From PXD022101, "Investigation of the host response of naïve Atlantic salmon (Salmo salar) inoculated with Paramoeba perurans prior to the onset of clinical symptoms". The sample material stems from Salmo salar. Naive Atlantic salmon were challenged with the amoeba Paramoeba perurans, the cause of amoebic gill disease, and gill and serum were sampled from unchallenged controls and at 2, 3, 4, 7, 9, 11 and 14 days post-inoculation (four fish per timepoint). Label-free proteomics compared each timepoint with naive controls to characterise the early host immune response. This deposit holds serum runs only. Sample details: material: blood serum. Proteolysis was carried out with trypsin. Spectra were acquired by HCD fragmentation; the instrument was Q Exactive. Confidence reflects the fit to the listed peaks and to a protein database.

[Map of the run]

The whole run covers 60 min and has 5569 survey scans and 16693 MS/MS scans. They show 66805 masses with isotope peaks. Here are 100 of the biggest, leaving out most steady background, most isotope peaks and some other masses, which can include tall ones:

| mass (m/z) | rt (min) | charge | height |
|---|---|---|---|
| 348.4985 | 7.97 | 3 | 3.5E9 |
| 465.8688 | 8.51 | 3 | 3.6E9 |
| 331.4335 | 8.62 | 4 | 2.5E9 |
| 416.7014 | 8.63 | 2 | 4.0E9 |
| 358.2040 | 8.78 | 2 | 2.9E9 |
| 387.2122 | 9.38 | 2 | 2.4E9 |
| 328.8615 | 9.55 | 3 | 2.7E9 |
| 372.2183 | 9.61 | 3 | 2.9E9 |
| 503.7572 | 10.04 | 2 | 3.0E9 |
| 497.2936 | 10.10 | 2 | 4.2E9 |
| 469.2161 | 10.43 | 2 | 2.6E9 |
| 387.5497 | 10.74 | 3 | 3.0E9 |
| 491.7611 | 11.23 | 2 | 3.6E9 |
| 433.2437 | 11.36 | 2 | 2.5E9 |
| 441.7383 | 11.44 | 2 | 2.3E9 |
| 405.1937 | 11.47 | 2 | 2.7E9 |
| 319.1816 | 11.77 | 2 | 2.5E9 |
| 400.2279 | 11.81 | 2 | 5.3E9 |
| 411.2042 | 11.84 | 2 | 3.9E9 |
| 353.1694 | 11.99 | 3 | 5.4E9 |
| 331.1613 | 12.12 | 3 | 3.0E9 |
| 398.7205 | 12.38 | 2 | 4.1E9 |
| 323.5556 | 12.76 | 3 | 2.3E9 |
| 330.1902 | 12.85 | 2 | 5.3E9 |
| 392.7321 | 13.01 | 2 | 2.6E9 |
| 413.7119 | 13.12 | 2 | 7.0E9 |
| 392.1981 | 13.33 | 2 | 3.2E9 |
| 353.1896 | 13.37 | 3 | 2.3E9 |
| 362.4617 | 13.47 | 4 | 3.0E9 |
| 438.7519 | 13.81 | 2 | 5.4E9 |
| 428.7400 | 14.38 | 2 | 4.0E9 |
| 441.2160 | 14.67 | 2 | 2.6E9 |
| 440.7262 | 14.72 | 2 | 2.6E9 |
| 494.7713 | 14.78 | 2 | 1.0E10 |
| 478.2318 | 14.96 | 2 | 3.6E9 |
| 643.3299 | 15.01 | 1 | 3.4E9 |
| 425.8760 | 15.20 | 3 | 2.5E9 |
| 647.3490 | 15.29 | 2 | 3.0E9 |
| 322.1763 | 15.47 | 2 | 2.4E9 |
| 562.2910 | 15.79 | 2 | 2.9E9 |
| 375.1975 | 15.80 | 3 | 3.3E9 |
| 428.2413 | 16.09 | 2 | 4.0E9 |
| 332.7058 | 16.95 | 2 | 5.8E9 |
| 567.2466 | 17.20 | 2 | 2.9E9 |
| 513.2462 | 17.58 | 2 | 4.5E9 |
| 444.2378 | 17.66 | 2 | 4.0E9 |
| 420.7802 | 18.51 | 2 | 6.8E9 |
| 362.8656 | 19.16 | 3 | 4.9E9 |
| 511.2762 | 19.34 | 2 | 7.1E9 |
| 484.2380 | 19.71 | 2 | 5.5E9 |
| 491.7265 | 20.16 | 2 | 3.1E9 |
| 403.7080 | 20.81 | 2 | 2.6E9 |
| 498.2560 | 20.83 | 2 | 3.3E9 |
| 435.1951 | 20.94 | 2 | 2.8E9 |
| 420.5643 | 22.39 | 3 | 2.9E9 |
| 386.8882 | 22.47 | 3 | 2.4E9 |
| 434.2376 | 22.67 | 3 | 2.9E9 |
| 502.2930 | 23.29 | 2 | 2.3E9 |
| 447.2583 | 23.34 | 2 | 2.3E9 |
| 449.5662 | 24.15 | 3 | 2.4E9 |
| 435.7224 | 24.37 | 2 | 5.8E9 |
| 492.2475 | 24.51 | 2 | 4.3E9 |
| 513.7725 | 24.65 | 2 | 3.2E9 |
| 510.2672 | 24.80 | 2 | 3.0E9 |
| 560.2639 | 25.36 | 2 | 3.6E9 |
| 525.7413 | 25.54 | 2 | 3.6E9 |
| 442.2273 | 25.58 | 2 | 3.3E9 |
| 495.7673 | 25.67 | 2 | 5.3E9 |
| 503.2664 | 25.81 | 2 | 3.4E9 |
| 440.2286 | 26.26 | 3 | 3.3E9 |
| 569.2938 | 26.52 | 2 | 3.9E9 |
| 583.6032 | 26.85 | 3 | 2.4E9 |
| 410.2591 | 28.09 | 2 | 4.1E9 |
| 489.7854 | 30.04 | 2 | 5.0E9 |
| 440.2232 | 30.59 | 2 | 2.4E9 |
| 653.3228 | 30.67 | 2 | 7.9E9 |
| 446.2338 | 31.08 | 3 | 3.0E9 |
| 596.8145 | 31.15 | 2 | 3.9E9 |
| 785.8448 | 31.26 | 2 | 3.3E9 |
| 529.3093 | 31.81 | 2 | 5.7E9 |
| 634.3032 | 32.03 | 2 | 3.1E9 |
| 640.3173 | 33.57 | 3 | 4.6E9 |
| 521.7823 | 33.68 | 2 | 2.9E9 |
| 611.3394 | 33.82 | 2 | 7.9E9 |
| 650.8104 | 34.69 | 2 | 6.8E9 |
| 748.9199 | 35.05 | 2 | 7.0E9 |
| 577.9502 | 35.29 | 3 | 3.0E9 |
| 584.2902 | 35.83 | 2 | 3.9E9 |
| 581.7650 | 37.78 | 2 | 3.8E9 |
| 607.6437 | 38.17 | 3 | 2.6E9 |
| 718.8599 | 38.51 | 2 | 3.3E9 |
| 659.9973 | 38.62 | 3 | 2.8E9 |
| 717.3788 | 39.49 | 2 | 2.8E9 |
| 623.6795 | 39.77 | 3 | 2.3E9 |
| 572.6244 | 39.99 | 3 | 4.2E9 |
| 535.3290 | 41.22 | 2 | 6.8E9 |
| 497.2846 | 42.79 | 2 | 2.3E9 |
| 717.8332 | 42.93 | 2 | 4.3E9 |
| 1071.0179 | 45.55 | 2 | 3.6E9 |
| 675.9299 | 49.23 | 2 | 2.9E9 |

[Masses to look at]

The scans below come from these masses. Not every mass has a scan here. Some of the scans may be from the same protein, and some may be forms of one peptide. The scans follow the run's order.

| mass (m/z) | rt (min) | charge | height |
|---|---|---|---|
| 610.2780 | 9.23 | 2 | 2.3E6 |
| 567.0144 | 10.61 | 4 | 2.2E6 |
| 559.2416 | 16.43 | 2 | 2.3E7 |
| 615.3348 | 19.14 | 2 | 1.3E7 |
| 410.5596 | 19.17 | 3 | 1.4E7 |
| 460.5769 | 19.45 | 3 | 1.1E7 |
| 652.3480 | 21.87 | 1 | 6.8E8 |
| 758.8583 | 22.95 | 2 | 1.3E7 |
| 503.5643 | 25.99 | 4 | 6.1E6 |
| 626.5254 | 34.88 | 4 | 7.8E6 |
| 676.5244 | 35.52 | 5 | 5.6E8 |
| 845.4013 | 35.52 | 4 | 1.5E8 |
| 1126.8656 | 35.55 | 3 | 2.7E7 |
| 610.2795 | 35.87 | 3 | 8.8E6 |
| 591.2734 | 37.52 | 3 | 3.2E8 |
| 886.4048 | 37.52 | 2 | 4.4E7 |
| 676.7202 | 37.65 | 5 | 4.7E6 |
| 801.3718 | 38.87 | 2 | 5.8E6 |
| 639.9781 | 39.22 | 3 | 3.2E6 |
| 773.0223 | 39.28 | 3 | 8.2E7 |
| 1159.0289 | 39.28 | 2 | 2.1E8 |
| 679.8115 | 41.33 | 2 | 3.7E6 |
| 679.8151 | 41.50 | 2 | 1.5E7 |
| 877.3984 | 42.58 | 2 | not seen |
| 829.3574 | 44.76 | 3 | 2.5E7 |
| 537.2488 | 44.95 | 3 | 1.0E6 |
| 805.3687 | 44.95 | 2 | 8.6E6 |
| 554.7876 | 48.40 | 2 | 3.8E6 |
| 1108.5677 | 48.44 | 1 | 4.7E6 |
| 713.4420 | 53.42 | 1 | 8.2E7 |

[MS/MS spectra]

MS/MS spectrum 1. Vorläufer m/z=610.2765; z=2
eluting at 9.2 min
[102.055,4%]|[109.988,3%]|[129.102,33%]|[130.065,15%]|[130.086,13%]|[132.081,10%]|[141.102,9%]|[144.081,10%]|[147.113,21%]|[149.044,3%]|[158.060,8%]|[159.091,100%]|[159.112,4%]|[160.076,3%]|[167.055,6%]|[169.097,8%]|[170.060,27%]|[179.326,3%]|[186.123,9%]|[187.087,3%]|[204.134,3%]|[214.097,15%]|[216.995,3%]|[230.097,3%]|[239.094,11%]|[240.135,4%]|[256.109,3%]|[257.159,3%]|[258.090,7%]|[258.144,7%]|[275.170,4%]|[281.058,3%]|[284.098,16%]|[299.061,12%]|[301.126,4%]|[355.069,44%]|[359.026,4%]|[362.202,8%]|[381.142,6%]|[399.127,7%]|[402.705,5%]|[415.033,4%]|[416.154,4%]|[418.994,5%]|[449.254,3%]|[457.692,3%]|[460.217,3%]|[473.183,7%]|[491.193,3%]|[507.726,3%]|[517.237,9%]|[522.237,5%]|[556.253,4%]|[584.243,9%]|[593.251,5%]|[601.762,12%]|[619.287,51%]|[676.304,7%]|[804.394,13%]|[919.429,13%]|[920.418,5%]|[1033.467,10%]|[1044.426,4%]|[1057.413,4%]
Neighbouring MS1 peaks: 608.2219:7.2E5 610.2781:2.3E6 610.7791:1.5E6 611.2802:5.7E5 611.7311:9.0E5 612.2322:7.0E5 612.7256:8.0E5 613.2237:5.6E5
Fragment matches:
* 159.09 = imm(W)
* 619.29 = y5
* 129.10 = y1-H2O
* 147.11 = y1
* 284.10 = b2-NH3
* 919.43 = y7
* 130.09 = y1-NH3
* 804.39 = y6
* 601.76 = precursor-NH3 2+
* 1033.47 = y8
* 517.24 = y8 2+
* 584.24 = b4-NH3
* 362.20 = y3
* 473.18 = internal PC(cam)SQ
* 399.13 = b3-NH3
* 258.14 = y2-NH3
* 258.09 = internal PC(cam)
* 402.71 = y6 2+
* 522.24 = y4
* 275.17 = y2
* 416.15 = b3
* 301.13 = b2
* 460.22 = y7 2+
* 230.10 = internal PC(cam)-CO
* 257.16 = y2-H2O
Best hit: WNDK(cam)PC(cam)SQK
How sure: 75%
Alternatives: none of these (prob. 25%)
From: Lectin (LOC106597314, A0A1S3QVR5), if the peptide is right

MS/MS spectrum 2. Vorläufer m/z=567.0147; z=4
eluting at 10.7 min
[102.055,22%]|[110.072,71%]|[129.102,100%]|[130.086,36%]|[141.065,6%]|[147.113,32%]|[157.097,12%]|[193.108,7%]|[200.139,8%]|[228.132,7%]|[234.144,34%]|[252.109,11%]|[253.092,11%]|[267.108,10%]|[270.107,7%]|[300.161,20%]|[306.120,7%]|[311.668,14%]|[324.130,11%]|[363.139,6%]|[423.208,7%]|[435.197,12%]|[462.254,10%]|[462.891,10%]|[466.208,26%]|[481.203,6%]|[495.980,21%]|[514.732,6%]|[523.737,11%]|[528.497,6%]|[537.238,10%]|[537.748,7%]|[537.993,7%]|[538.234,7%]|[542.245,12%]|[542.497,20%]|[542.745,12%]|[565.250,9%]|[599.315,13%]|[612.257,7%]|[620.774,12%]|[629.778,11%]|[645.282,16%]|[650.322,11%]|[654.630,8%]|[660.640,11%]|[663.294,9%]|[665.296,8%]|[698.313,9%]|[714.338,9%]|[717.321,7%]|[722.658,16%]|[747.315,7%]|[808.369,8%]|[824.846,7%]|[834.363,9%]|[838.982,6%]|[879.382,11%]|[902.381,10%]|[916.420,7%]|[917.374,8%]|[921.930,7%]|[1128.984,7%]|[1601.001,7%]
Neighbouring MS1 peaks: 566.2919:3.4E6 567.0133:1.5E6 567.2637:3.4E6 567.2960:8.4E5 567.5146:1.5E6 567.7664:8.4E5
Fragment matches:
* 129.10 = a2
* 110.07 = imm(H)
* 130.09 = y1-NH3
* 234.14 = y2
* 147.11 = y1
* 102.06 = imm(E)
* 542.50 = y19 4+ 13C
* 300.16 = y5 2+
* 722.66 = y19 3+
* 599.32 = y5
* 620.77 = y11-H2O 2+
* 157.10 = b2
* 542.75 = y19 4+ 13C2
* 542.25 = y19 4+
* 253.09 = internal DH
* 629.78 = y11 2+
* 879.38 = b8
* 252.11 = internal HN
* 324.13 = internal GEH
* 650.32 = b6
* 660.64 = y17 3+
* 902.38 = b16 2+
* 462.25 = y4
* 462.89 = y12 3+
* 267.11 = internal EH
* 537.24 = b5
* 714.34 = y6
* 565.25 = y10 2+
* 200.14 = internal NI-CO
* 808.37 = y14 2+
* 306.12 = internal GEH-H2O
* 228.13 = internal NI
* 921.93 = y16 2+
* 481.20 = internal DHEV
Best hit: VGEHNINDKEGTEQDHEVSK
How sure: 99%
From: Coagulation factor IX (f9a, A0A1S3STQ4)

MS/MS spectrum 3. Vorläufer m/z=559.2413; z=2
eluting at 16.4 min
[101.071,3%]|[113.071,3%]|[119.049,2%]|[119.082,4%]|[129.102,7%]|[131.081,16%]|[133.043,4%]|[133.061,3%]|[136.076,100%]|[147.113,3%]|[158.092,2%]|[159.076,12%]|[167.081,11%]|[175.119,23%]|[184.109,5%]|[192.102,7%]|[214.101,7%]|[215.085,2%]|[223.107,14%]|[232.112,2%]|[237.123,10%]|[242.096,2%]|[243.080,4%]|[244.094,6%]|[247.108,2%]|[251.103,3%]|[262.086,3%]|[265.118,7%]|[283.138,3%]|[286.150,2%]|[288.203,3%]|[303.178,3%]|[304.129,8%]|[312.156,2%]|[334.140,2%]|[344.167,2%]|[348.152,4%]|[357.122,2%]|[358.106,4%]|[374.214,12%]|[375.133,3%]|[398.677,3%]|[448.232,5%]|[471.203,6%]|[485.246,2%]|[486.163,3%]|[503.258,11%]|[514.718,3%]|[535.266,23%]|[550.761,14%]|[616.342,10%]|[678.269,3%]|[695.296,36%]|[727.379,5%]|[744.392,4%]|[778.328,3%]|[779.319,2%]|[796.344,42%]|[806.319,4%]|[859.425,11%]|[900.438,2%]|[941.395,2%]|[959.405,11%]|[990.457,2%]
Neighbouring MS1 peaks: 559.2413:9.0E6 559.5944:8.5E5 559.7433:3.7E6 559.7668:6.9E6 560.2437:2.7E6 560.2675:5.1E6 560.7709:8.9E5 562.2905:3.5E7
Fragment matches:
* 136.08 = imm(Y)
* 796.34 = y6
* 695.30 = y5
* 175.12 = y1
* 535.27 = y4
* 131.08 = a2
* 223.11 = internal SY-CO
* 159.08 = b2
* 959.41 = y7
* 237.12 = internal YT-CO
* 304.13 = b3-H2O
* 265.12 = internal YT
* 471.20 = y7-H2O 2+
* 448.23 = y3
* 133.04 = imm(C(cam))
* 348.15 = y5 2+
* 251.10 = internal SY
* 678.27 = y5-NH3
* 398.68 = y6 2+
* 262.09 = internal TC(cam)
* 514.72 = y8-H2O 2+
* 288.20 = y2
* 778.33 = y6-H2O
* 158.09 = y1-NH3
* 247.11 = internal YT-H2O
* 779.32 = y6-NH3
* 941.40 = y7-H2O
Best hit: ASYTC(cam)SC(cam)LR
How sure: 99%
From: Coagulation factor IX (f9a, A0A1S3STQ4)
Looks chimeric with: QMDQLEAQR, charge 2, m/z 559.77; its peaks: y2 303.18, y3 374.21, b3 375.13, y4 503.26, y5 616.34, y7 859.43

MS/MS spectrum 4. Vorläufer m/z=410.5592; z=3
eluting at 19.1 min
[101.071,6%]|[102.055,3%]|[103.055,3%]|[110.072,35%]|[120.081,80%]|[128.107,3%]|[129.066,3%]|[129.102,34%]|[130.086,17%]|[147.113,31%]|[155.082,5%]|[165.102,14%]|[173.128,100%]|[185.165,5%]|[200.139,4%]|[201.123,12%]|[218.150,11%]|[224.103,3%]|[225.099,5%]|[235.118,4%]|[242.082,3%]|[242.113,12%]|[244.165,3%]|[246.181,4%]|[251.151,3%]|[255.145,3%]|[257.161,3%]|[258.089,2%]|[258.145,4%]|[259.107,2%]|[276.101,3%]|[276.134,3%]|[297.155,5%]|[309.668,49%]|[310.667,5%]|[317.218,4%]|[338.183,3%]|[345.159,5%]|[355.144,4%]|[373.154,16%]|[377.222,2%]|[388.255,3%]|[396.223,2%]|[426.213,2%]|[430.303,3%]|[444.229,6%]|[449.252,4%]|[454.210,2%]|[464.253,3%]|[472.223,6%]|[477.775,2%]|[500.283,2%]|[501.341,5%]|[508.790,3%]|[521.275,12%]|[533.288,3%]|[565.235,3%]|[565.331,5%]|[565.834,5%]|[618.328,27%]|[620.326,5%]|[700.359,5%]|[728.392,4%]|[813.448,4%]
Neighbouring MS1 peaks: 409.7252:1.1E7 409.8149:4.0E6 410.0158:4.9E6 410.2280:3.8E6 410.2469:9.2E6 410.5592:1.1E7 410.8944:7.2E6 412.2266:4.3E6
Fragment matches:
* 120.08 = imm(F)
* 110.07 = imm(H)
* 129.10 = y1-H2O
* 147.11 = y1
* 130.09 = y1-NH3
* 101.07 = imm(Q)
* 501.34 = y4
* 258.15 = y2-NH3
* 338.18 = internal SHL
* 257.16 = y2-H2O
* 276.13 = b2
* 388.26 = y3
* 477.78 = y9 2+
* 259.11 = b2-NH3
Best hit: FQGATSHLLQK
How sure: 90%
From: Coagulation factor IX (f9a, A0A1S3STQ4)

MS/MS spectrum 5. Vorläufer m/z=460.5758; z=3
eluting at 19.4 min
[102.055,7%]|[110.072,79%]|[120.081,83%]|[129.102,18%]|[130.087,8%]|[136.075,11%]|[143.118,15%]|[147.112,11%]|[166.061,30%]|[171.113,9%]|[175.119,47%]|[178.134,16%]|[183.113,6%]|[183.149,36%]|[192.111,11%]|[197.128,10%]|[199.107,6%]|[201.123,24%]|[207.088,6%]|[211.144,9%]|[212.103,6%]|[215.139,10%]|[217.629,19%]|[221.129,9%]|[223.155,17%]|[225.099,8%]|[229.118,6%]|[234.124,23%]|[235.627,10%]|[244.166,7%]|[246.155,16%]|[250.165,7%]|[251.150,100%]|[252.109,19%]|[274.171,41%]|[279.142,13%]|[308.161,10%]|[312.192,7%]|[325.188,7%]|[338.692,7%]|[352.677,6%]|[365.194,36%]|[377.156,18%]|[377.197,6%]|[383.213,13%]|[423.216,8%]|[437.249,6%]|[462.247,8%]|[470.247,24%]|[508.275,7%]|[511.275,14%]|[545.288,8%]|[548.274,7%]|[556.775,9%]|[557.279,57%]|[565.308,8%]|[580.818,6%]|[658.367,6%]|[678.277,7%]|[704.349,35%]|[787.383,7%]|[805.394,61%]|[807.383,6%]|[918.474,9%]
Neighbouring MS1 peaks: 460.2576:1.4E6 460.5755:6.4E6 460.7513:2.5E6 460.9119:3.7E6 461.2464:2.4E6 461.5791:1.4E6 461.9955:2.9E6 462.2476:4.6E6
Fragment matches:
* 251.15 = b2
* 120.08 = imm(F)
* 110.07 = imm(H)
* 805.39 = y7
* 557.28 = y5
* 175.12 = y1
* 365.19 = b3
* 183.15 = internal PI-CO
* 704.35 = y6
* 470.25 = y4
* 252.11 = internal HN
* 223.16 = a2
* 246.16 = y2
* 383.21 = y3
* 279.14 = y5 2+
* 192.11 = y3 2+
* 197.13 = internal IT-H2O
* 215.14 = internal IT
* 235.63 = y4 2+
* 918.47 = y8
* 211.14 = internal PI
* 556.78 = y10-NH3 2+
* 462.25 = b4
* 225.10 = internal SH
* 325.19 = internal NPI
* 787.38 = y7-H2O
* 312.19 = internal PIT
* 338.69 = b6 2+
* 352.68 = y6 2+
* 377.20 = y10 3+
* 207.09 = internal SH-H2O
* 212.10 = internal NP
* 658.37 = b6-H2O
Best hit: LHNPITFSSHAR
How sure: 99%
From: Coagulation factor IX (f9a, A0A1S3STQ4)

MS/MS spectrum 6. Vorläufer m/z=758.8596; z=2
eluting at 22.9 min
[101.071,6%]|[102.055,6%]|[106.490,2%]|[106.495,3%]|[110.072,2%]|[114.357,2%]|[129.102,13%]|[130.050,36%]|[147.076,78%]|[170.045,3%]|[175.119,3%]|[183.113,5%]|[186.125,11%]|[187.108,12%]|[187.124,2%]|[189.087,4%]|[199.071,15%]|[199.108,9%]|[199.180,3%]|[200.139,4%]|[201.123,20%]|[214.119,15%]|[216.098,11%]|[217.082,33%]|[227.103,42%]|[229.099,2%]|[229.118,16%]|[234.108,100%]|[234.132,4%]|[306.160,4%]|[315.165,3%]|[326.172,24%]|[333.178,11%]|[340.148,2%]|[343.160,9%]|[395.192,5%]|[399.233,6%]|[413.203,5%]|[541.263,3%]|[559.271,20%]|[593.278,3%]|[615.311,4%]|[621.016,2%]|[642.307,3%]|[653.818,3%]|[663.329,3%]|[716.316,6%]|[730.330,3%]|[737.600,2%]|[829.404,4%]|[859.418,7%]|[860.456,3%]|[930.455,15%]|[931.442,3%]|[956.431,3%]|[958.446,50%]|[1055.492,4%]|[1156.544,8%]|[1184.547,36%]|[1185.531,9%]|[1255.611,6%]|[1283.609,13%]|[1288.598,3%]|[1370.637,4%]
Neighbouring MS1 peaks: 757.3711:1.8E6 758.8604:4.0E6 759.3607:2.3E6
Fragment matches:
* 234.11 = y2
* 147.08 = y1
* 958.45 = b8
* 227.10 = internal EP
* 130.05 = y1-NH3
* 1184.55 = b10
* 217.08 = y2-NH3
* 326.17 = internal PEV
* 559.27 = y5
* 201.12 = a2
* 229.12 = b2
* 930.46 = a8
* 1283.61 = b11
* 187.11 = internal VS
* 216.10 = y2-H2O
* 333.18 = y3
* 199.11 = internal EP-CO
* 1156.54 = y10-NH3
* 101.07 = imm(Q)
* 1255.61 = a11
* 399.23 = internal RLE
* 716.32 = b6
* 102.06 = imm(E)
* 413.20 = internal PEVS
* 1370.64 = b12
* 1055.49 = b9
* 829.40 = b7
* 541.26 = y5-H2O
* 1288.60 = y11
* 315.17 = y3-H2O
* 642.31 = b11 2+
Best hit: VEDTDRLEPEVSQ
How sure: 99%
From: Lectin (LOC106597314, A0A1S3QVR5)

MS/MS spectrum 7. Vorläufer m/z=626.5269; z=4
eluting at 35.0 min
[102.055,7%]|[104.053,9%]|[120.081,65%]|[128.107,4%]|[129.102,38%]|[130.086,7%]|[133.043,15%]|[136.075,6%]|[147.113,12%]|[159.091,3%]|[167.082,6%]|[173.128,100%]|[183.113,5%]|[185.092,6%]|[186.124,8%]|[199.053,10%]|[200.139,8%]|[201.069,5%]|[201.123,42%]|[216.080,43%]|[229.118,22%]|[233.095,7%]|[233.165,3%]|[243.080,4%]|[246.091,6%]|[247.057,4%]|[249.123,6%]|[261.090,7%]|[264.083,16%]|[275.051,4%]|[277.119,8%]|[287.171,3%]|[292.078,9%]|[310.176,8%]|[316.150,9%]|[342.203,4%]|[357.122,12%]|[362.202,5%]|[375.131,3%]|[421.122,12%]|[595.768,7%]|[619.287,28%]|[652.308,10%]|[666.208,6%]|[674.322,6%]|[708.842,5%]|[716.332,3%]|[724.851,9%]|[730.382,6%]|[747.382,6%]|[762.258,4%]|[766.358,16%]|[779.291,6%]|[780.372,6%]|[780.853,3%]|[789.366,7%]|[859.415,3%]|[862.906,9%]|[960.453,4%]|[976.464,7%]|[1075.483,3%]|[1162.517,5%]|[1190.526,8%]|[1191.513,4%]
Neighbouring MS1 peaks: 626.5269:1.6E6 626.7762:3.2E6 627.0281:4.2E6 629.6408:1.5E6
Fragment matches:
* 120.08 = imm(F)
* 129.10 = y1-H2O
* 619.29 = y5
* 264.08 = a2
* 133.04 = a1
* 421.12 = b3
* 357.12 = internal EMN-H2O
* 147.11 = y1
* 862.91 = y14 2+
* 724.85 = y12 2+
* 292.08 = b2
* 104.05 = imm(M)
* 130.09 = y1-NH3
* 102.06 = imm(E)
* 789.37 = y13 2+
* 976.46 = y8
* 747.38 = y6
* 674.32 = y11 2+
* 780.37 = y13-H2O 2+
* 779.29 = b6
* 666.21 = b5
* 362.20 = y3
* 1162.52 = y9
* 762.26 = b6-NH3
* 159.09 = imm(W)
* 287.17 = internal TGK
* 780.85 = y13-NH3 2+
* 716.33 = y12-NH3 2+
* 375.13 = internal EMN
Best hit: C(cam)MEMNLFETGKWNDKPC(cam)SQK
How sure: 99%
From: Lectin (LOC106597314, A0A1S3QVR5)

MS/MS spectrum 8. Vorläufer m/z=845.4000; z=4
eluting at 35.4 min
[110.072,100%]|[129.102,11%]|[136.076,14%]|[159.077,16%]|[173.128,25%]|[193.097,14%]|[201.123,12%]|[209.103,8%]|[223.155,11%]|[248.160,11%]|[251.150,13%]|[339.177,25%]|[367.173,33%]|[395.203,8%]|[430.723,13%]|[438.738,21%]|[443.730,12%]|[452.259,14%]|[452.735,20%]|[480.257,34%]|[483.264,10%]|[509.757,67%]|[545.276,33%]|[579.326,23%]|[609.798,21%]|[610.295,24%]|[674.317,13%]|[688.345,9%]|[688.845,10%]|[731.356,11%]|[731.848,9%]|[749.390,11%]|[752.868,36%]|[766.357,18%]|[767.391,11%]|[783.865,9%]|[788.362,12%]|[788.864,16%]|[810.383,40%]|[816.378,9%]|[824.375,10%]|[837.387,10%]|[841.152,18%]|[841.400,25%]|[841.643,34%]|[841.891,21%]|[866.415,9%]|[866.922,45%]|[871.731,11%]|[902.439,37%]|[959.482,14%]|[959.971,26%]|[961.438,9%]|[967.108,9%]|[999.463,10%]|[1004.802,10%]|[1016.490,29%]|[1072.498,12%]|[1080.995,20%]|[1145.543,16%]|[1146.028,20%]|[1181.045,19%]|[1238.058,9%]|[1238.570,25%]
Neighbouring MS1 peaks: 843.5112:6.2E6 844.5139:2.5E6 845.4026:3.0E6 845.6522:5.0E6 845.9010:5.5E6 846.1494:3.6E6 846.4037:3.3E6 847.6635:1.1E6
Fragment matches:
* 110.07 = imm(H)
* 509.76 = b10 2+
* 866.92 = y14 2+
* 810.38 = y13 2+
* 902.44 = y15 2+
* 752.87 = y12 2+
* 480.26 = b5
* 367.17 = b4
* 545.28 = b11 2+
* 1016.49 = y17 2+
* 1238.57 = y21 2+ 13C
* 841.40 = precursor-NH3 4+ 13C
* 339.18 = a4
* 610.30 = b12 2+ 13C
* 579.33 = b6
* 609.80 = b12 2+
* 1081.00 = y18 2+
* 452.74 = b9 2+
* 1181.05 = y20 2+
* 841.15 = precursor-NH3 4+
* 788.86 = b15 2+ 13C
* 159.08 = b2
* 452.26 = a5
* 674.32 = b13 2+
* 251.15 = internal HL
* 788.36 = b15 2+
* 443.73 = b9-H2O 2+
* 223.16 = internal HL-CO
* 749.39 = b8-H2O
* 1004.80 = y26 3+
* 483.26 = y4
* 688.85 = y11 2+ 13C
* 688.35 = y11 2+
* 967.11 = y25 3+
* 1238.06 = y21 2+
* 209.10 = internal AH
Best hit: TGAHLVSTHNAEENNALDEFTQWSSRPNPR
How sure: 99%
From: Lectin (LOC106597314, A0A1S3QVR5)

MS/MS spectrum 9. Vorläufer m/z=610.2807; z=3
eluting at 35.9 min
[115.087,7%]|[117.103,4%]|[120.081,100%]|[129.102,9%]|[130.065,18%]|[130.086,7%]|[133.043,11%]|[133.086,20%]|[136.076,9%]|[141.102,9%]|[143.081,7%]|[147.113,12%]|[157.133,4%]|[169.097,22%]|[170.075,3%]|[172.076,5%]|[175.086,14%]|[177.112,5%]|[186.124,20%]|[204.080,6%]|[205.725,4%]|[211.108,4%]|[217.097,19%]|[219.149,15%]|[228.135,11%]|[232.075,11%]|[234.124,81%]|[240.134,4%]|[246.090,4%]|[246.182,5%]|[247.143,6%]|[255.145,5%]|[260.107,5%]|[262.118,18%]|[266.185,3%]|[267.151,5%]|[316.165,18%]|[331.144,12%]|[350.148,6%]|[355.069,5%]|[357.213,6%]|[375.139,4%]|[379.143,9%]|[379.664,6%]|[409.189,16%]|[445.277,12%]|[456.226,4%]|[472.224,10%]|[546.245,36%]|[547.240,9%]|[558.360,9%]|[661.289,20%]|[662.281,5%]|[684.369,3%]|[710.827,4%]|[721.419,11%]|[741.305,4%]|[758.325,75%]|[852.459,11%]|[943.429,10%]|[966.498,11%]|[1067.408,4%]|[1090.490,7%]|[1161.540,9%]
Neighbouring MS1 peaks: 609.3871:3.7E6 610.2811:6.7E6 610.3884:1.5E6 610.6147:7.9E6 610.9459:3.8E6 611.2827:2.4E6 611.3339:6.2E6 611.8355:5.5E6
Fragment matches:
* 120.08 = imm(F)
* 234.12 = a2
* 758.33 = y7
* 546.25 = y5
* 661.29 = y11 2+
* 262.12 = b2
* 409.19 = b3
* 219.15 = internal FV-CO
* 331.14 = y6 2+
* 232.08 = internal C(cam)A
* 133.04 = imm(C(cam))
* 472.22 = y8 2+
* 943.43 = y8
* 1161.54 = y10
* 379.14 = internal C(cam)AF
* 1090.49 = y9
* 204.08 = internal C(cam)A-CO
* 247.14 = internal FV
* 379.66 = y7 2+
* 260.11 = internal VC(cam)
* 255.15 = y2-NH3
* 710.83 = y12 2+
* 741.31 = y7-NH3
Best hit: NFFVC(cam)AFK(cam)PDGGC(cam)PR
How sure: 90%
From: Lectin (LOC106597314, A0A1S3QVR5)

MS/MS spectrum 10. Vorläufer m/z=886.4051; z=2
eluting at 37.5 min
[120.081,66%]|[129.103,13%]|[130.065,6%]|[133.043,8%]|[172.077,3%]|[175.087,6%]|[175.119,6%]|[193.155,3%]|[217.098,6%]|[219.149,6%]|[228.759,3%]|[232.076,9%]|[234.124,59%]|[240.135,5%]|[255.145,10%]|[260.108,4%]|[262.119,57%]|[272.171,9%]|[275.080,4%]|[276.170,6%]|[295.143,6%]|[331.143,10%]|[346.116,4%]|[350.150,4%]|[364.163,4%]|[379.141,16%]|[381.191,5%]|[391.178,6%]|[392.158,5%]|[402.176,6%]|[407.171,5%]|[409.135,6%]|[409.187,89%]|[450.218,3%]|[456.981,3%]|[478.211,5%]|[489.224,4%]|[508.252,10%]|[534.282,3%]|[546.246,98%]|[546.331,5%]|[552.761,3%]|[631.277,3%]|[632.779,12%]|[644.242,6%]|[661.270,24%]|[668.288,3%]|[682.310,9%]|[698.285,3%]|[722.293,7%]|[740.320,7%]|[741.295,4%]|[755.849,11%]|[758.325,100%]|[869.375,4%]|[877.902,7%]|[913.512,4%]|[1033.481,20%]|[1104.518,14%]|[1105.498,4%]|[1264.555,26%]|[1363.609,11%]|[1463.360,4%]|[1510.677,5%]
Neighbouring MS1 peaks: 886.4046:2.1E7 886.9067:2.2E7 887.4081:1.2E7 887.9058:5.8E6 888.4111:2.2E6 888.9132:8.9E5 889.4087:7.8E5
Against scan 9, the neutral mass is about 57.02 Da lighter. Shared peaks include scan 9's b2, b3, y5 and y7. Shifted by that mass, divided by the ion's charge: scan 9's y9 to 1033.48, y10 to 1104.52, y11 2+ to 632.78, y12 2+ to 682.31.
Fragment matches:
* 758.33 = y7
* 546.25 = y5
* 409.19 = b3
* 120.08 = imm(F)
* 234.12 = a2
* 262.12 = b2
* 1264.56 = y11
* 661.27 = y6
* 1033.48 = y9
* 379.14 = internal C(cam)AF
* 1104.52 = y10
* 632.78 = y11 2+
* 755.85 = y13 2+
* 1363.61 = y12
* 508.25 = b4
* 255.15 = y2-NH3
* 331.14 = internal VC(cam)A
* 232.08 = internal C(cam)A
* 682.31 = y12 2+
* 272.17 = y2
* 133.04 = imm(C(cam))
* 740.32 = y7-H2O
* 722.29 = b6-NH3
* 877.90 = precursor-NH3 2+
* 295.14 = internal FF
* 391.18 = b3-H2O
* 175.12 = y1
* 276.17 = internal FK
* 644.24 = y6-NH3
* 478.21 = internal FVC(cam)A
* 392.16 = b3-NH3
* 381.19 = a3
* 1510.68 = y13
* 407.17 = internal FVC(cam)
* 489.22 = y4
* 869.38 = b7-NH3
* 260.11 = internal VC(cam)
* 275.08 = internal GGC(cam)
* 741.30 = y7-NH3
* 668.29 = b5
* 552.76 = y10 2+
Best hit: NFFVC(cam)AFKPDGGC(cam)PR
How sure: 99%
From: Lectin (LOC106597314, A0A1S3QVR5)

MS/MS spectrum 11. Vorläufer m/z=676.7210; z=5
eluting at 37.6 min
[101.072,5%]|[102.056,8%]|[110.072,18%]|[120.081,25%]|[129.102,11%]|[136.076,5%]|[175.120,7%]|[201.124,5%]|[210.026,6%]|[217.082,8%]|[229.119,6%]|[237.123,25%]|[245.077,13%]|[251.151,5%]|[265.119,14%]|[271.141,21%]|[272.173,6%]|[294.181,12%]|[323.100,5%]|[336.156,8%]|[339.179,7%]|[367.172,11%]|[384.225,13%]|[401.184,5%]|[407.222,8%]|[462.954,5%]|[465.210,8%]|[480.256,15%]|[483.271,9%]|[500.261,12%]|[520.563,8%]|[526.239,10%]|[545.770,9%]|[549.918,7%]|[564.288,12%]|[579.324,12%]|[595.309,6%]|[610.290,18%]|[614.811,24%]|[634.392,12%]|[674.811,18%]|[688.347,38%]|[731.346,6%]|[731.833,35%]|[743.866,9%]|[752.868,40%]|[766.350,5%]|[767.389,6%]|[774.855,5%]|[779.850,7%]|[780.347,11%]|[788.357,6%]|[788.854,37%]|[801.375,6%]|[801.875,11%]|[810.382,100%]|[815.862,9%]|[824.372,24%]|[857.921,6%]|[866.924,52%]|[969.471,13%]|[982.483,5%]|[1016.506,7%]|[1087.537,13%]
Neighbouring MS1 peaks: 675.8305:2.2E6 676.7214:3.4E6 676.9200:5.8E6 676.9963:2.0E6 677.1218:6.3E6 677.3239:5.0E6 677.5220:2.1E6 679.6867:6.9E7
Against scan 8, the neutral mass is about 1.00 Da heavier. Recurring here: scan 8's b4, b5, b6, y4, y11 2+, y12 2+, y13 2+ and y14 2+. Moved by the same mass, divided by the ion's charge: that scan's b11 2+ to 545.77, b12 2+ to 610.29, b13 2+ to 674.81, b15 2+ to 788.85.
Fragment matches:
* 810.38 = y13 2+
* 866.92 = y14 2+
* 752.87 = y12 2+
* 688.35 = y11 2+
* 788.85 = b15 2+
* 731.83 = b14 2+
* 120.08 = imm(F)
* 614.81 = y10 2+
* 824.37 = b16 2+
* 610.29 = b12 2+
* 674.81 = b13 2+
* 110.07 = imm(H)
* 480.26 = b5
* 245.08 = internal DE
* 500.26 = y8 2+
* 564.29 = y9 2+
* 579.32 = b6
* 367.17 = b4
* 780.35 = b15-NH3 2+
* 801.88 = y13-NH3 2+
* 526.24 = b15 3+
* 743.87 = y12-H2O 2+
* 483.27 = y4
* 815.86 = b16-NH3 2+
* 545.77 = b11 2+
* 407.22 = y7 2+
* 102.06 = imm(E)
* 217.08 = internal DE-CO
* 549.92 = b16 3+
* 779.85 = b15-H2O 2+
* 339.18 = a4
* 175.12 = y1
* 857.92 = y14-H2O 2+
* 229.12 = internal LD
* 272.17 = y2
* 801.38 = y13-H2O 2+
* 982.48 = y8-NH3
* 101.07 = imm(Q)
* 251.15 = internal HL
* 201.12 = internal LD-CO
Best hit: TGAHLVSTHN(deam)AEENNALDEFTQWSSRPNPR
How sure: 90%
From: Lectin (LOC106597314, A0A1S3QVR5)

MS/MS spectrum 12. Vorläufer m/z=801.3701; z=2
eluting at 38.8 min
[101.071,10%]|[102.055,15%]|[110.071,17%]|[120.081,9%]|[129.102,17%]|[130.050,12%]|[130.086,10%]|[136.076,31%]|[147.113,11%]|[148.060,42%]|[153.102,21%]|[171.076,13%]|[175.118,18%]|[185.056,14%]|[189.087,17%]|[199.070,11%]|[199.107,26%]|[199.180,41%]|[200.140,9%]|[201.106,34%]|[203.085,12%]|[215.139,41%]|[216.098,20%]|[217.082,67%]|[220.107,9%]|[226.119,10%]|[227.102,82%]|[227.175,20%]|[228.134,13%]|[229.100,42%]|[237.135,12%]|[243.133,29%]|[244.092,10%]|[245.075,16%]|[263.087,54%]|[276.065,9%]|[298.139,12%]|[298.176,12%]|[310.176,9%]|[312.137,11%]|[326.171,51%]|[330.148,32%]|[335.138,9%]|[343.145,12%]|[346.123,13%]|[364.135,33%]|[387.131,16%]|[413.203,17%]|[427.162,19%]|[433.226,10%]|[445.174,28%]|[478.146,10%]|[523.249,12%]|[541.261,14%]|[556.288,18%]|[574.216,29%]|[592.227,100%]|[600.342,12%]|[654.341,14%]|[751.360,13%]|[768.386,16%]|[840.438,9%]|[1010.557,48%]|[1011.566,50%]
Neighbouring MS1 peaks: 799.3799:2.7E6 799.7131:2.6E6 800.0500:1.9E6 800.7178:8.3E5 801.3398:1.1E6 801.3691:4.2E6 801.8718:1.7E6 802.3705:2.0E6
Fragment matches:
* 592.23 = y5
* 263.09 = y2
* 326.17 = internal PEV
* 148.06 = y1
* 215.14 = a2
* 364.14 = y3
* 330.15 = internal PMT
* 243.13 = b2
* 574.22 = y5-H2O
* 445.17 = internal PMTD
* 413.20 = internal PEVS
* 245.08 = y2-H2O
* 102.06 = imm(E)
* 541.26 = internal PEVSQ
* 654.34 = internal PEVSQL
* 346.12 = y3-H2O
* 130.05 = y1-H2O
* 343.15 = internal NPM
* 312.14 = internal PMT-H2O
* 101.07 = imm(Q)
Best hit: LEPEVSQLNPMTDE
How sure: 90%
From: Lectin (LOC106597314, A0A1S3QVR5)

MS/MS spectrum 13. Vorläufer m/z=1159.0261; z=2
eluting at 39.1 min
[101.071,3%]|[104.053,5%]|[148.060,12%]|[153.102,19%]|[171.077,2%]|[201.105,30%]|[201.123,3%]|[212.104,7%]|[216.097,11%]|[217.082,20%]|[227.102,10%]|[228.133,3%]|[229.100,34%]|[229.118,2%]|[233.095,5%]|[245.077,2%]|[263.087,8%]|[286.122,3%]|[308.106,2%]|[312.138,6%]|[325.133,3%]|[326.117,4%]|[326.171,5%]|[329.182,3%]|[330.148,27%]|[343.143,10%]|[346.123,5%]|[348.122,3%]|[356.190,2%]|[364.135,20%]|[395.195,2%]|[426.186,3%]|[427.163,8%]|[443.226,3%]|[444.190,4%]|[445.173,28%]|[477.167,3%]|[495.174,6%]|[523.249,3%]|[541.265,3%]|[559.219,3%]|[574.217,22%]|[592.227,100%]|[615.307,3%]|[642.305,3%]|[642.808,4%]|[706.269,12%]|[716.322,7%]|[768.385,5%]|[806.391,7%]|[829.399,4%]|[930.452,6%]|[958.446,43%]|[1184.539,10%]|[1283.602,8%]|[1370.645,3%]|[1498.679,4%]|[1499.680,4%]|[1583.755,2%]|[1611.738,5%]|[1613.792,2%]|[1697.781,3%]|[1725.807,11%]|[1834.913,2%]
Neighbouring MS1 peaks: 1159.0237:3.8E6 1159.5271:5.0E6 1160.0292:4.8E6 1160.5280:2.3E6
Compared with scan 12, the neutral mass is about 715.31 Da heavier. Shared peaks include scan 12's y1, y2, y3 and y5. Shifted by that mass: scan 12's b2 to 958.45 (b8 here).
Fragment matches:
* 592.23 = y5
* 958.45 = b8
* 229.10 = internal PM
* 201.11 = internal PM-CO
* 445.17 = internal PMTD
* 330.15 = internal PMT
* 574.22 = y5-H2O
* 217.08 = internal DT
* 364.14 = y3
* 706.27 = y6
* 148.06 = y1
* 216.10 = internal SQ
* 1725.81 = b15
* 227.10 = internal EP
* 343.14 = internal NPM
* 1184.54 = b10
* 263.09 = y2
* 1283.60 = b11
* 212.10 = internal NP
* 716.32 = b6
* 806.39 = b14 2+
* 930.45 = a8
* 312.14 = internal PMT-H2O
* 495.17 = y4
* 233.10 = internal MT
* 104.05 = imm(M)
* 346.12 = y3-H2O
* 326.17 = internal PEV
* 444.19 = internal NPMT
* 829.40 = b7
* 1499.68 = b13 13C
* 642.81 = b11 2+ 13C
* 1498.68 = b13
* 201.12 = a2
* 443.23 = internal SQLN
* 329.18 = internal SQL
* 477.17 = y4-H2O
* 348.12 = internal MTD
* 1370.65 = b12
* 101.07 = imm(Q)
* 642.31 = b11 2+
* 228.13 = internal LN
* 1583.76 = y14-H2O
* 245.08 = y2-H2O
* 356.19 = internal QLN
* 229.12 = b2
Best hit: VEDTDRLEPEVSQLNPMTDE
How sure: 99%
From: Lectin (LOC106597314, A0A1S3QVR5)

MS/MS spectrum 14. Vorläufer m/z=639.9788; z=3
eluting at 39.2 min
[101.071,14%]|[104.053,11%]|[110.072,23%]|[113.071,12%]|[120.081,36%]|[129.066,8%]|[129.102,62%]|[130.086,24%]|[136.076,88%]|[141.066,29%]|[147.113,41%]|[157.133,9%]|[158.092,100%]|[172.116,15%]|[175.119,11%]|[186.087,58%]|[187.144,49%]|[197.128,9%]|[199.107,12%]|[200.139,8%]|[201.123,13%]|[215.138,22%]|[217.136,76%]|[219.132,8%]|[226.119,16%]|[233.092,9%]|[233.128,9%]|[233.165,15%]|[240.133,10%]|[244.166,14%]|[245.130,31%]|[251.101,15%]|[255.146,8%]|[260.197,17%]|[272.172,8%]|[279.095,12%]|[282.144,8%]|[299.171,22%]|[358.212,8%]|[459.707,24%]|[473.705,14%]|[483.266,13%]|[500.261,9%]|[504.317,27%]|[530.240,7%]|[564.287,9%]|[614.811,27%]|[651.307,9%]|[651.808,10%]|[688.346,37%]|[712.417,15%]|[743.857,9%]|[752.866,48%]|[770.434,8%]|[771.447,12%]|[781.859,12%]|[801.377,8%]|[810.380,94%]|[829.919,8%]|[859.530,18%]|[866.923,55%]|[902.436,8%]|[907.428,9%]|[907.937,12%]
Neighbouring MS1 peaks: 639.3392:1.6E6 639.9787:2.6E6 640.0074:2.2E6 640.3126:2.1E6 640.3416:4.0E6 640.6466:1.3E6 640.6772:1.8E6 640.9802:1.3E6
Relative to scan 8, the neutral mass is about 1460.66 Da lighter. The peaks in common include that scan's y4, y11 2+, y12 2+, y13 2+, y14 2+ and y15 2+.
Fragment matches:
* 158.09 = a2
* 810.38 = y13 2+
* 186.09 = b2
* 866.92 = y14 2+
* 752.87 = y12 2+
* 688.35 = y11 2+
* 120.08 = imm(F)
* 614.81 = y10 2+
* 299.17 = b3
* 101.07 = imm(Q)
* 483.27 = y4
* 175.12 = y1
* 743.86 = y12-H2O 2+
* 500.26 = y8 2+
* 564.29 = y9 2+
* 902.44 = y15 2+
* 801.38 = y13-H2O 2+
* 272.17 = y2
* 282.14 = b3-NH3
* 255.15 = y2-NH3
Best hit: NALDEFTQWSSRPNPR
How sure: 99%
From: Lectin (LOC106597314, A0A1S3QVR5)

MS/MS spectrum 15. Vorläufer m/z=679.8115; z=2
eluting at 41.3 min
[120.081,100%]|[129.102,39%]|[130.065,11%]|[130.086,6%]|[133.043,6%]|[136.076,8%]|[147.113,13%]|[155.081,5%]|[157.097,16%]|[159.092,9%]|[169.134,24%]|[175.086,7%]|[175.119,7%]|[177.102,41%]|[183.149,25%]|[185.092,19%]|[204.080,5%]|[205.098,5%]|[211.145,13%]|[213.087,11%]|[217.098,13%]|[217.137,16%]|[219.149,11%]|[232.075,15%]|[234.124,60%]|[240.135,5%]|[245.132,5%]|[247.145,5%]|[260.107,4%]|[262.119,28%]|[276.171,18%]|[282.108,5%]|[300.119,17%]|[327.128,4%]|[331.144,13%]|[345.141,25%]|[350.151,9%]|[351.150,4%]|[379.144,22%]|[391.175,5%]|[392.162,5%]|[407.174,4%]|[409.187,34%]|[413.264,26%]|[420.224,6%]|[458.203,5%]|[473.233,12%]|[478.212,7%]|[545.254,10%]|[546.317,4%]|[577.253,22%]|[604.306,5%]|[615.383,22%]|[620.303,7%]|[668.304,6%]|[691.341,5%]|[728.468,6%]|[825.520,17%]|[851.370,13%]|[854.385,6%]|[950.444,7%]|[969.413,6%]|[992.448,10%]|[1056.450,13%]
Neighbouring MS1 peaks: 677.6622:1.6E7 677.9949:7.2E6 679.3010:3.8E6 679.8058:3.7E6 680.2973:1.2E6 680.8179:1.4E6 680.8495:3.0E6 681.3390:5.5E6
Relative to scan 10, the neutral mass is about 413.19 Da lighter. Shared peaks include scan 10's b2 and b3. Moved by the same mass: scan 10's y7 to 345.14 (y4 here), y9 to 620.30 (y6 here), y10 to 691.34 (y7 here), y11 to 851.37 (y8 here).
Fragment matches:
* 120.08 = imm(F)
* 234.12 = a2
* 409.19 = b3
* 262.12 = b2
* 345.14 = y4
* 379.14 = internal C(cam)AF
* 851.37 = y8
* 331.14 = internal VC(cam)A
* 473.23 = y5
* 478.21 = internal FVC(cam)A
* 620.30 = y6
* 950.44 = y9
* 133.04 = imm(C(cam))
* 392.16 = b3-NH3
* 391.18 = b3-H2O
* 691.34 = y7
* 327.13 = y4-H2O
* 407.17 = internal FVC(cam)
Best hit: NFFVC(cam)AFKPDGG
How sure: 99%
From: Lectin (LOC106597314, A0A1S3QVR5)

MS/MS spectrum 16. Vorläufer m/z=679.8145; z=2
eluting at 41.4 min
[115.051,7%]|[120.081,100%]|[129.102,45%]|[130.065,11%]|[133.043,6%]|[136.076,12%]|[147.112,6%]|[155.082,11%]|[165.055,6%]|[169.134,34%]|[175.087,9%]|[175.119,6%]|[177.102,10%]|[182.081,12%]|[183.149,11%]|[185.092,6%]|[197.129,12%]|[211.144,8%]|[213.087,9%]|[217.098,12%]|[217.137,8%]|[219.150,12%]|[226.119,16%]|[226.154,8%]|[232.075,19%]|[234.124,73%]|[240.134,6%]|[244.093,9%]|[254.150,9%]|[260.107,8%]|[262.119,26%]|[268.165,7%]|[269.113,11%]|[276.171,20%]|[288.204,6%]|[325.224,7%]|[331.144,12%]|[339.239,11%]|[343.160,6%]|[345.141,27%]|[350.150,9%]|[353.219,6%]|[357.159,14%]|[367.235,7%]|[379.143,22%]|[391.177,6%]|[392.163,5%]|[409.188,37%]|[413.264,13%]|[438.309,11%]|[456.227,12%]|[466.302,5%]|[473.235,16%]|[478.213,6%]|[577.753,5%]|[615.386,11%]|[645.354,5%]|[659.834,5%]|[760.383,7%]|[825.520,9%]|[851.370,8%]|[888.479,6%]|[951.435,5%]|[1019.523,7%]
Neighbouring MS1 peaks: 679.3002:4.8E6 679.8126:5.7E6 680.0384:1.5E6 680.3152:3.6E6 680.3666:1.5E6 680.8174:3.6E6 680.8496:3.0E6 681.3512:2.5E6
Same precursor as scan 15 and at about the same time. Shared peaks include scan 15's b2, b3, y4, y5 and y8.
Fragment matches:
* 120.08 = imm(F)
* 234.12 = a2
* 409.19 = b3
* 345.14 = y4
* 262.12 = b2
* 379.14 = internal C(cam)AF
* 473.24 = y5
* 331.14 = internal VC(cam)A
* 851.37 = y8
* 115.05 = y2-H2O
* 391.18 = b3-H2O
* 133.04 = imm(C(cam))
* 478.21 = internal FVC(cam)A
* 392.16 = b3-NH3
Best hit: NFFVC(cam)AFKPDGG
How sure: 85%
Alternatives: none of these (prob. 15%)
From: Lectin (LOC106597314, A0A1S3QVR5)

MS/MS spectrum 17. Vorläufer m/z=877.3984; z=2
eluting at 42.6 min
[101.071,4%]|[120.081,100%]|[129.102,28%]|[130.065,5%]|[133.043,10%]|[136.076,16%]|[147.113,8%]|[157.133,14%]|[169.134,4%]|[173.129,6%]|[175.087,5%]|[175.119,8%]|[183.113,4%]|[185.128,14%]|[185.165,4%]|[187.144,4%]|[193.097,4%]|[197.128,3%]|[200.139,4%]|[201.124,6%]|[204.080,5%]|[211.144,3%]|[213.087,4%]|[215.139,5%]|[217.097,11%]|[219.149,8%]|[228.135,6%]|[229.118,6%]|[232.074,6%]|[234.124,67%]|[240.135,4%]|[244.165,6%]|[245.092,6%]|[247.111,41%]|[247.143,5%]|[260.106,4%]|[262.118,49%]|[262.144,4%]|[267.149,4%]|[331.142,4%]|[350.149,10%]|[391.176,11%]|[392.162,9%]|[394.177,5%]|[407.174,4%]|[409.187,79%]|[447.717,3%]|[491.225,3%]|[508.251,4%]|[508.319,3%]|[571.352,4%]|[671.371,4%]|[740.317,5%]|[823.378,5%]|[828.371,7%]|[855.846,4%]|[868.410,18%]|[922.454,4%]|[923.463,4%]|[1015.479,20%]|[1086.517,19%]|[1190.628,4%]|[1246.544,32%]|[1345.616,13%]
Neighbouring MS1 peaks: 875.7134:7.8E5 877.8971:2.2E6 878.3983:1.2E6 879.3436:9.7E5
Against scan 10, this peptide measures about 18.01 Da lighter. Shared peaks include scan 10's b2, b3, b4 and y1. Shifted by that mass: that scan's y7 to 740.32, y9 to 1015.48, y10 to 1086.52, y11 to 1246.54, y12 to 1345.62.
Fragment matches:
* 120.08 = imm(F)
* 409.19 = b3
* 234.12 = a2
* 262.12 = b2
* 1246.54 = y11
* 1015.48 = y9
* 1086.52 = y10
* 868.41 = y8
* 1345.62 = y12
* 391.18 = b3-H2O
* 133.04 = imm(C(cam))
* 392.16 = b3-NH3
* 219.15 = internal FV-CO
* 175.12 = y1
* 245.09 = b2-NH3
* 232.07 = internal C(cam)A
* 740.32 = y7
* 204.08 = internal C(cam)A-CO
* 247.14 = internal FV
* 508.25 = b4
* 260.11 = internal VC(cam)
* 331.14 = internal VC(cam)A
* 407.17 = internal FVC(cam)
* 491.23 = b4-NH3
Best hit: NFFVC(cam)AFKPD(-h2o)GGC(cam)PR
How sure: 80%
Alternatives: none of these (prob. 20%)
From: Lectin (LOC106597314, A0A1S3QVR5), if the peptide is right

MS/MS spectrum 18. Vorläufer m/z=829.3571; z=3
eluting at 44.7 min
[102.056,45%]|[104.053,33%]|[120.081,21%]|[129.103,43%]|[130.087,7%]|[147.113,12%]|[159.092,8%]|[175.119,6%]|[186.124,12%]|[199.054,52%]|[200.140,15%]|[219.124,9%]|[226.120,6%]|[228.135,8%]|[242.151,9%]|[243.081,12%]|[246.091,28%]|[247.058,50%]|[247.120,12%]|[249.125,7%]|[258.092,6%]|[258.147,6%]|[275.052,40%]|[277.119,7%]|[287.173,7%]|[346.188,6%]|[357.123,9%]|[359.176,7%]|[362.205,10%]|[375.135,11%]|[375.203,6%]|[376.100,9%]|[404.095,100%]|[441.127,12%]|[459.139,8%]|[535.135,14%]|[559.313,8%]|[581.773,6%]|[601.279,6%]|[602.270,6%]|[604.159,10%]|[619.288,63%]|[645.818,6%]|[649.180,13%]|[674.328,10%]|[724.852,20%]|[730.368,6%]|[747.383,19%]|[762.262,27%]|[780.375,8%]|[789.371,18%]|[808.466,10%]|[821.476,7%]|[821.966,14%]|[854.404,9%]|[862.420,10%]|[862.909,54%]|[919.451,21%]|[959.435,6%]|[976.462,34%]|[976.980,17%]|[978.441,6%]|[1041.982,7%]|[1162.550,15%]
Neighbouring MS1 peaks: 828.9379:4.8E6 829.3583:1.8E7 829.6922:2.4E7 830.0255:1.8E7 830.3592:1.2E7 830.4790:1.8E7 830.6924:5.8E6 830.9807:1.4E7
Compared with scan 7, the neutral mass is about 17.03 Da lighter. Recurring here: that scan's y3, y5, y6, y8, y11 2+, y12 2+, y13 2+ and y14 2+. Moved by the same mass: that scan's b2 to 275.05, b3 to 404.10, b5 to 649.18, b6 to 762.26.
Fragment matches:
* 404.10 = b3
* 619.29 = y5
* 862.91 = y14 2+
* 247.06 = a2
* 102.06 = imm(E)
* 129.10 = y1-H2O
* 275.05 = b2
* 976.46 = y8
* 104.05 = imm(M)
* 246.09 = internal MN
* 762.26 = b6
* 120.08 = imm(F)
* 919.45 = y15 2+
* 724.85 = y12 2+
* 747.38 = y6
* 789.37 = y13 2+
* 200.14 = internal NL-CO
* 535.14 = b4
* 649.18 = b5
* 186.12 = internal GK
* 147.11 = y1
* 375.14 = internal EMN
* 362.21 = y3
* 674.33 = y11 2+
* 357.12 = internal EMN-H2O
* 376.10 = a3
* 780.38 = y13-H2O 2+
* 159.09 = imm(W)
* 228.14 = internal NL
* 277.12 = internal FE
* 287.17 = internal TGK
* 359.18 = internal MNL
* 130.09 = y1-NH3
* 249.13 = internal FE-CO
* 959.44 = y8-NH3
* 601.28 = y5-H2O
* 645.82 = y10 2+
* 581.77 = y9 2+
* 258.09 = internal PC(cam)
* 258.15 = y2-NH3
* 375.20 = internal NLF
Best hit: C(pyrocam)MEMNLFETGKWNDKPC(cam)SQK
How sure: 75%
Alternatives: none of these (prob. 25%)
From: Lectin (LOC106597314, A0A1S3QVR5), if the peptide is right

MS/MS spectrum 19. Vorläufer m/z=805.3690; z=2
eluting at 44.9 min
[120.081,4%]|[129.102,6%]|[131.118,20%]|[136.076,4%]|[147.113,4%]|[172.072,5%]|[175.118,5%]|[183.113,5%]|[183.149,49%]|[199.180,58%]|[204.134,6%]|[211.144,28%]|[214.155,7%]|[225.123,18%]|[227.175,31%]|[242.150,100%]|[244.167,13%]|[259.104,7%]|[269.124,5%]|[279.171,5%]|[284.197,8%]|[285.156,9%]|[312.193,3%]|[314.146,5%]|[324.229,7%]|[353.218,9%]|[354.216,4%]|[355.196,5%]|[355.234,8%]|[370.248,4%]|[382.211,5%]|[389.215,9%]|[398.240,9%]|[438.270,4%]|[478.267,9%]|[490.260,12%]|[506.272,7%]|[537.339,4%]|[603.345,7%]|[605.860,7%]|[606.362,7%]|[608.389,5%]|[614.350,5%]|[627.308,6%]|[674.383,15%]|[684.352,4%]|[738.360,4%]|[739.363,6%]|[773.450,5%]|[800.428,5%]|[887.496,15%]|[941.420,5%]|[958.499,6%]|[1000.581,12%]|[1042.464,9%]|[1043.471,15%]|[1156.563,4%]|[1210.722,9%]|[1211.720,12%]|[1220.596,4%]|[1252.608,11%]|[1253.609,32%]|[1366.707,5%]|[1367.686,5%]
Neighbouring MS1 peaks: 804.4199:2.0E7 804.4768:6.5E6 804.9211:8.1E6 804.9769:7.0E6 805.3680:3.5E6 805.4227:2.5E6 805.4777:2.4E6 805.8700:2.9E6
Fragment matches:
* 244.17 = y2
* 259.10 = b3
* 129.10 = y1-H2O
* 958.50 = y8
* 614.35 = y5
* 800.43 = y6
* 355.20 = y3-H2O
* 120.08 = imm(F)
* 147.11 = y1
* 1220.60 = y10
Best hit: GSNMDFSAWIQEPK
How sure: 90%
From: Lectin (LOC106597314, A0A1S3QVR5)

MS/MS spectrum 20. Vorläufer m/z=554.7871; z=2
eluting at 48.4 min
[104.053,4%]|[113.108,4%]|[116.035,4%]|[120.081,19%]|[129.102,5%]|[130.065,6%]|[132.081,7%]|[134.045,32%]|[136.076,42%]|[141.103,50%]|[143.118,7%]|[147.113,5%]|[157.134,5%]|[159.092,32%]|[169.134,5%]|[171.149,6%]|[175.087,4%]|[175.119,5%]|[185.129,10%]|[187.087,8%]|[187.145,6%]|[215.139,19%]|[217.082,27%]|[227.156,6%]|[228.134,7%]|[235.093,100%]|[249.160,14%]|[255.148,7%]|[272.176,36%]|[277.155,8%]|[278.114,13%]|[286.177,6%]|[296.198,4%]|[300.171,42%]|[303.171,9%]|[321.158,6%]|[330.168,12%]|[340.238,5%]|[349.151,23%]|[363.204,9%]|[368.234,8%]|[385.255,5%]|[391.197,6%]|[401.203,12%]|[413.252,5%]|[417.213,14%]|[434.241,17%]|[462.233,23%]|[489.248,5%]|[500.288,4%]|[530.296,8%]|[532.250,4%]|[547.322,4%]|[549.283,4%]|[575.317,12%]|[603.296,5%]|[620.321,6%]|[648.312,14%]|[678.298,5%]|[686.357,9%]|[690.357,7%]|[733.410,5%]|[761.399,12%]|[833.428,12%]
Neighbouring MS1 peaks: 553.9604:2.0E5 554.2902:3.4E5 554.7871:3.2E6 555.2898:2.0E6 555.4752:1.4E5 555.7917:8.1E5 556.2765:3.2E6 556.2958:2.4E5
Fragment matches:
* 235.09 = y2
* 136.08 = imm(Y)
* 300.17 = b2
* 272.18 = a2
* 134.05 = y1
* 159.09 = imm(W)
* 217.08 = y2-H2O
* 349.15 = internal GGYA
* 215.14 = internal LT
* 278.11 = internal GGY
* 330.17 = y3-H2O
* 401.20 = y4-H2O
* 761.40 = b7
* 185.13 = internal AL
* 228.13 = internal LGG
* 690.36 = b6
* 286.18 = internal ALT
* 187.15 = internal LT-CO
* 391.20 = internal LGGY
* 157.13 = internal AL-CO
* 413.25 = b3
* 116.04 = y1-H2O
Best hit: IWLGGYALTD
How sure: 99%
From: Lectin (LOC106597314, A0A1S3QVR5)

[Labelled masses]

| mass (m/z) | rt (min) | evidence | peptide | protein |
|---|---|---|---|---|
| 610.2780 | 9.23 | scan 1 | WNDK(cam)PC(cam)SQK (uncertain) | Lectin (A0A1S3QVR5), if the peptide is right |
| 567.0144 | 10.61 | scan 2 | VGEHNINDKEGTEQDHEVSK | f9a |
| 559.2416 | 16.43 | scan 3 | ASYTC(cam)SC(cam)LR | f9a |
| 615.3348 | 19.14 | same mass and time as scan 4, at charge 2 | FQGATSHLLQK | f9a |
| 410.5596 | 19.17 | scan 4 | FQGATSHLLQK | f9a |
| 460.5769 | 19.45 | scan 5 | LHNPITFSSHAR | f9a |
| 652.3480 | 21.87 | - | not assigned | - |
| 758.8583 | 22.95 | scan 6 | VEDTDRLEPEVSQ | Lectin (A0A1S3QVR5) |
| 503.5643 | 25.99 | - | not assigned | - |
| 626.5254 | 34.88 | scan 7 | C(cam)MEMNLFETGKWNDKPC(cam)SQK | Lectin (A0A1S3QVR5) |
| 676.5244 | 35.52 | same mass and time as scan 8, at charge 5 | TGAHLVSTHNAEENNALDEFTQWSSRPNPR | Lectin (A0A1S3QVR5) |
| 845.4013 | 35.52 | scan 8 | TGAHLVSTHNAEENNALDEFTQWSSRPNPR | Lectin (A0A1S3QVR5) |
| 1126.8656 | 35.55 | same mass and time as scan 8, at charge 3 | TGAHLVSTHNAEENNALDEFTQWSSRPNPR | Lectin (A0A1S3QVR5) |
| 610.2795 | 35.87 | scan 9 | NFFVC(cam)AFK(cam)PDGGC(cam)PR | Lectin (A0A1S3QVR5) |
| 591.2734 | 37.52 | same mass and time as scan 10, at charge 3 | NFFVC(cam)AFKPDGGC(cam)PR | Lectin (A0A1S3QVR5) |
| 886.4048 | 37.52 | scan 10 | NFFVC(cam)AFKPDGGC(cam)PR | Lectin (A0A1S3QVR5) |
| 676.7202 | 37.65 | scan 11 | TGAHLVSTHN(deam)AEENNALDEFTQWSSRPNPR | Lectin (A0A1S3QVR5) |
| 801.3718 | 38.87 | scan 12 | LEPEVSQLNPMTDE | Lectin (A0A1S3QVR5) |
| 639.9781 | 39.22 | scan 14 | NALDEFTQWSSRPNPR | Lectin (A0A1S3QVR5) |
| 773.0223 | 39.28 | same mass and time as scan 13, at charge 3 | VEDTDRLEPEVSQLNPMTDE | Lectin (A0A1S3QVR5) |
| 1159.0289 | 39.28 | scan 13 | VEDTDRLEPEVSQLNPMTDE | Lectin (A0A1S3QVR5) |
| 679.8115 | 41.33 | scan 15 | NFFVC(cam)AFKPDGG | Lectin (A0A1S3QVR5) |
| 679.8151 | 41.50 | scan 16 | NFFVC(cam)AFKPDGG | Lectin (A0A1S3QVR5) |
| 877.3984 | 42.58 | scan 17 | NFFVC(cam)AFKPD(-h2o)GGC(cam)PR (uncertain) | Lectin (A0A1S3QVR5), if the peptide is right |
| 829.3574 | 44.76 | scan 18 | C(pyrocam)MEMNLFETGKWNDKPC(cam)SQK (uncertain) | Lectin (A0A1S3QVR5), if the peptide is right |
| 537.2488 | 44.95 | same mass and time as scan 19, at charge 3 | GSNMDFSAWIQEPK | Lectin (A0A1S3QVR5) |
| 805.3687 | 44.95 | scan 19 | GSNMDFSAWIQEPK | Lectin (A0A1S3QVR5) |
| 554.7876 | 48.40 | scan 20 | IWLGGYALTD | Lectin (A0A1S3QVR5) |
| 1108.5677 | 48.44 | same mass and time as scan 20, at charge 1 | IWLGGYALTD | Lectin (A0A1S3QVR5) |
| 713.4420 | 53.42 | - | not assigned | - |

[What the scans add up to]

- Scans 2, 3, 4 and 5: 4 peptides of Coagulation factor IX (f9a, A0A1S3STQ4). These scans cover residues 128-136, 303-322, 345-356 and 386-396 of its 496 residues.
- Scans 6, 7, 8, 9, 10, 11, 12, 13, 14, 15, 16, 19 and 20: 10 peptides of Lectin (LOC106597314, A0A1S3QVR5). These scans cover residues 75-114, 126-139 and 147-201 of its 201 residues. Scans 1, 17 and 18 may belong here too.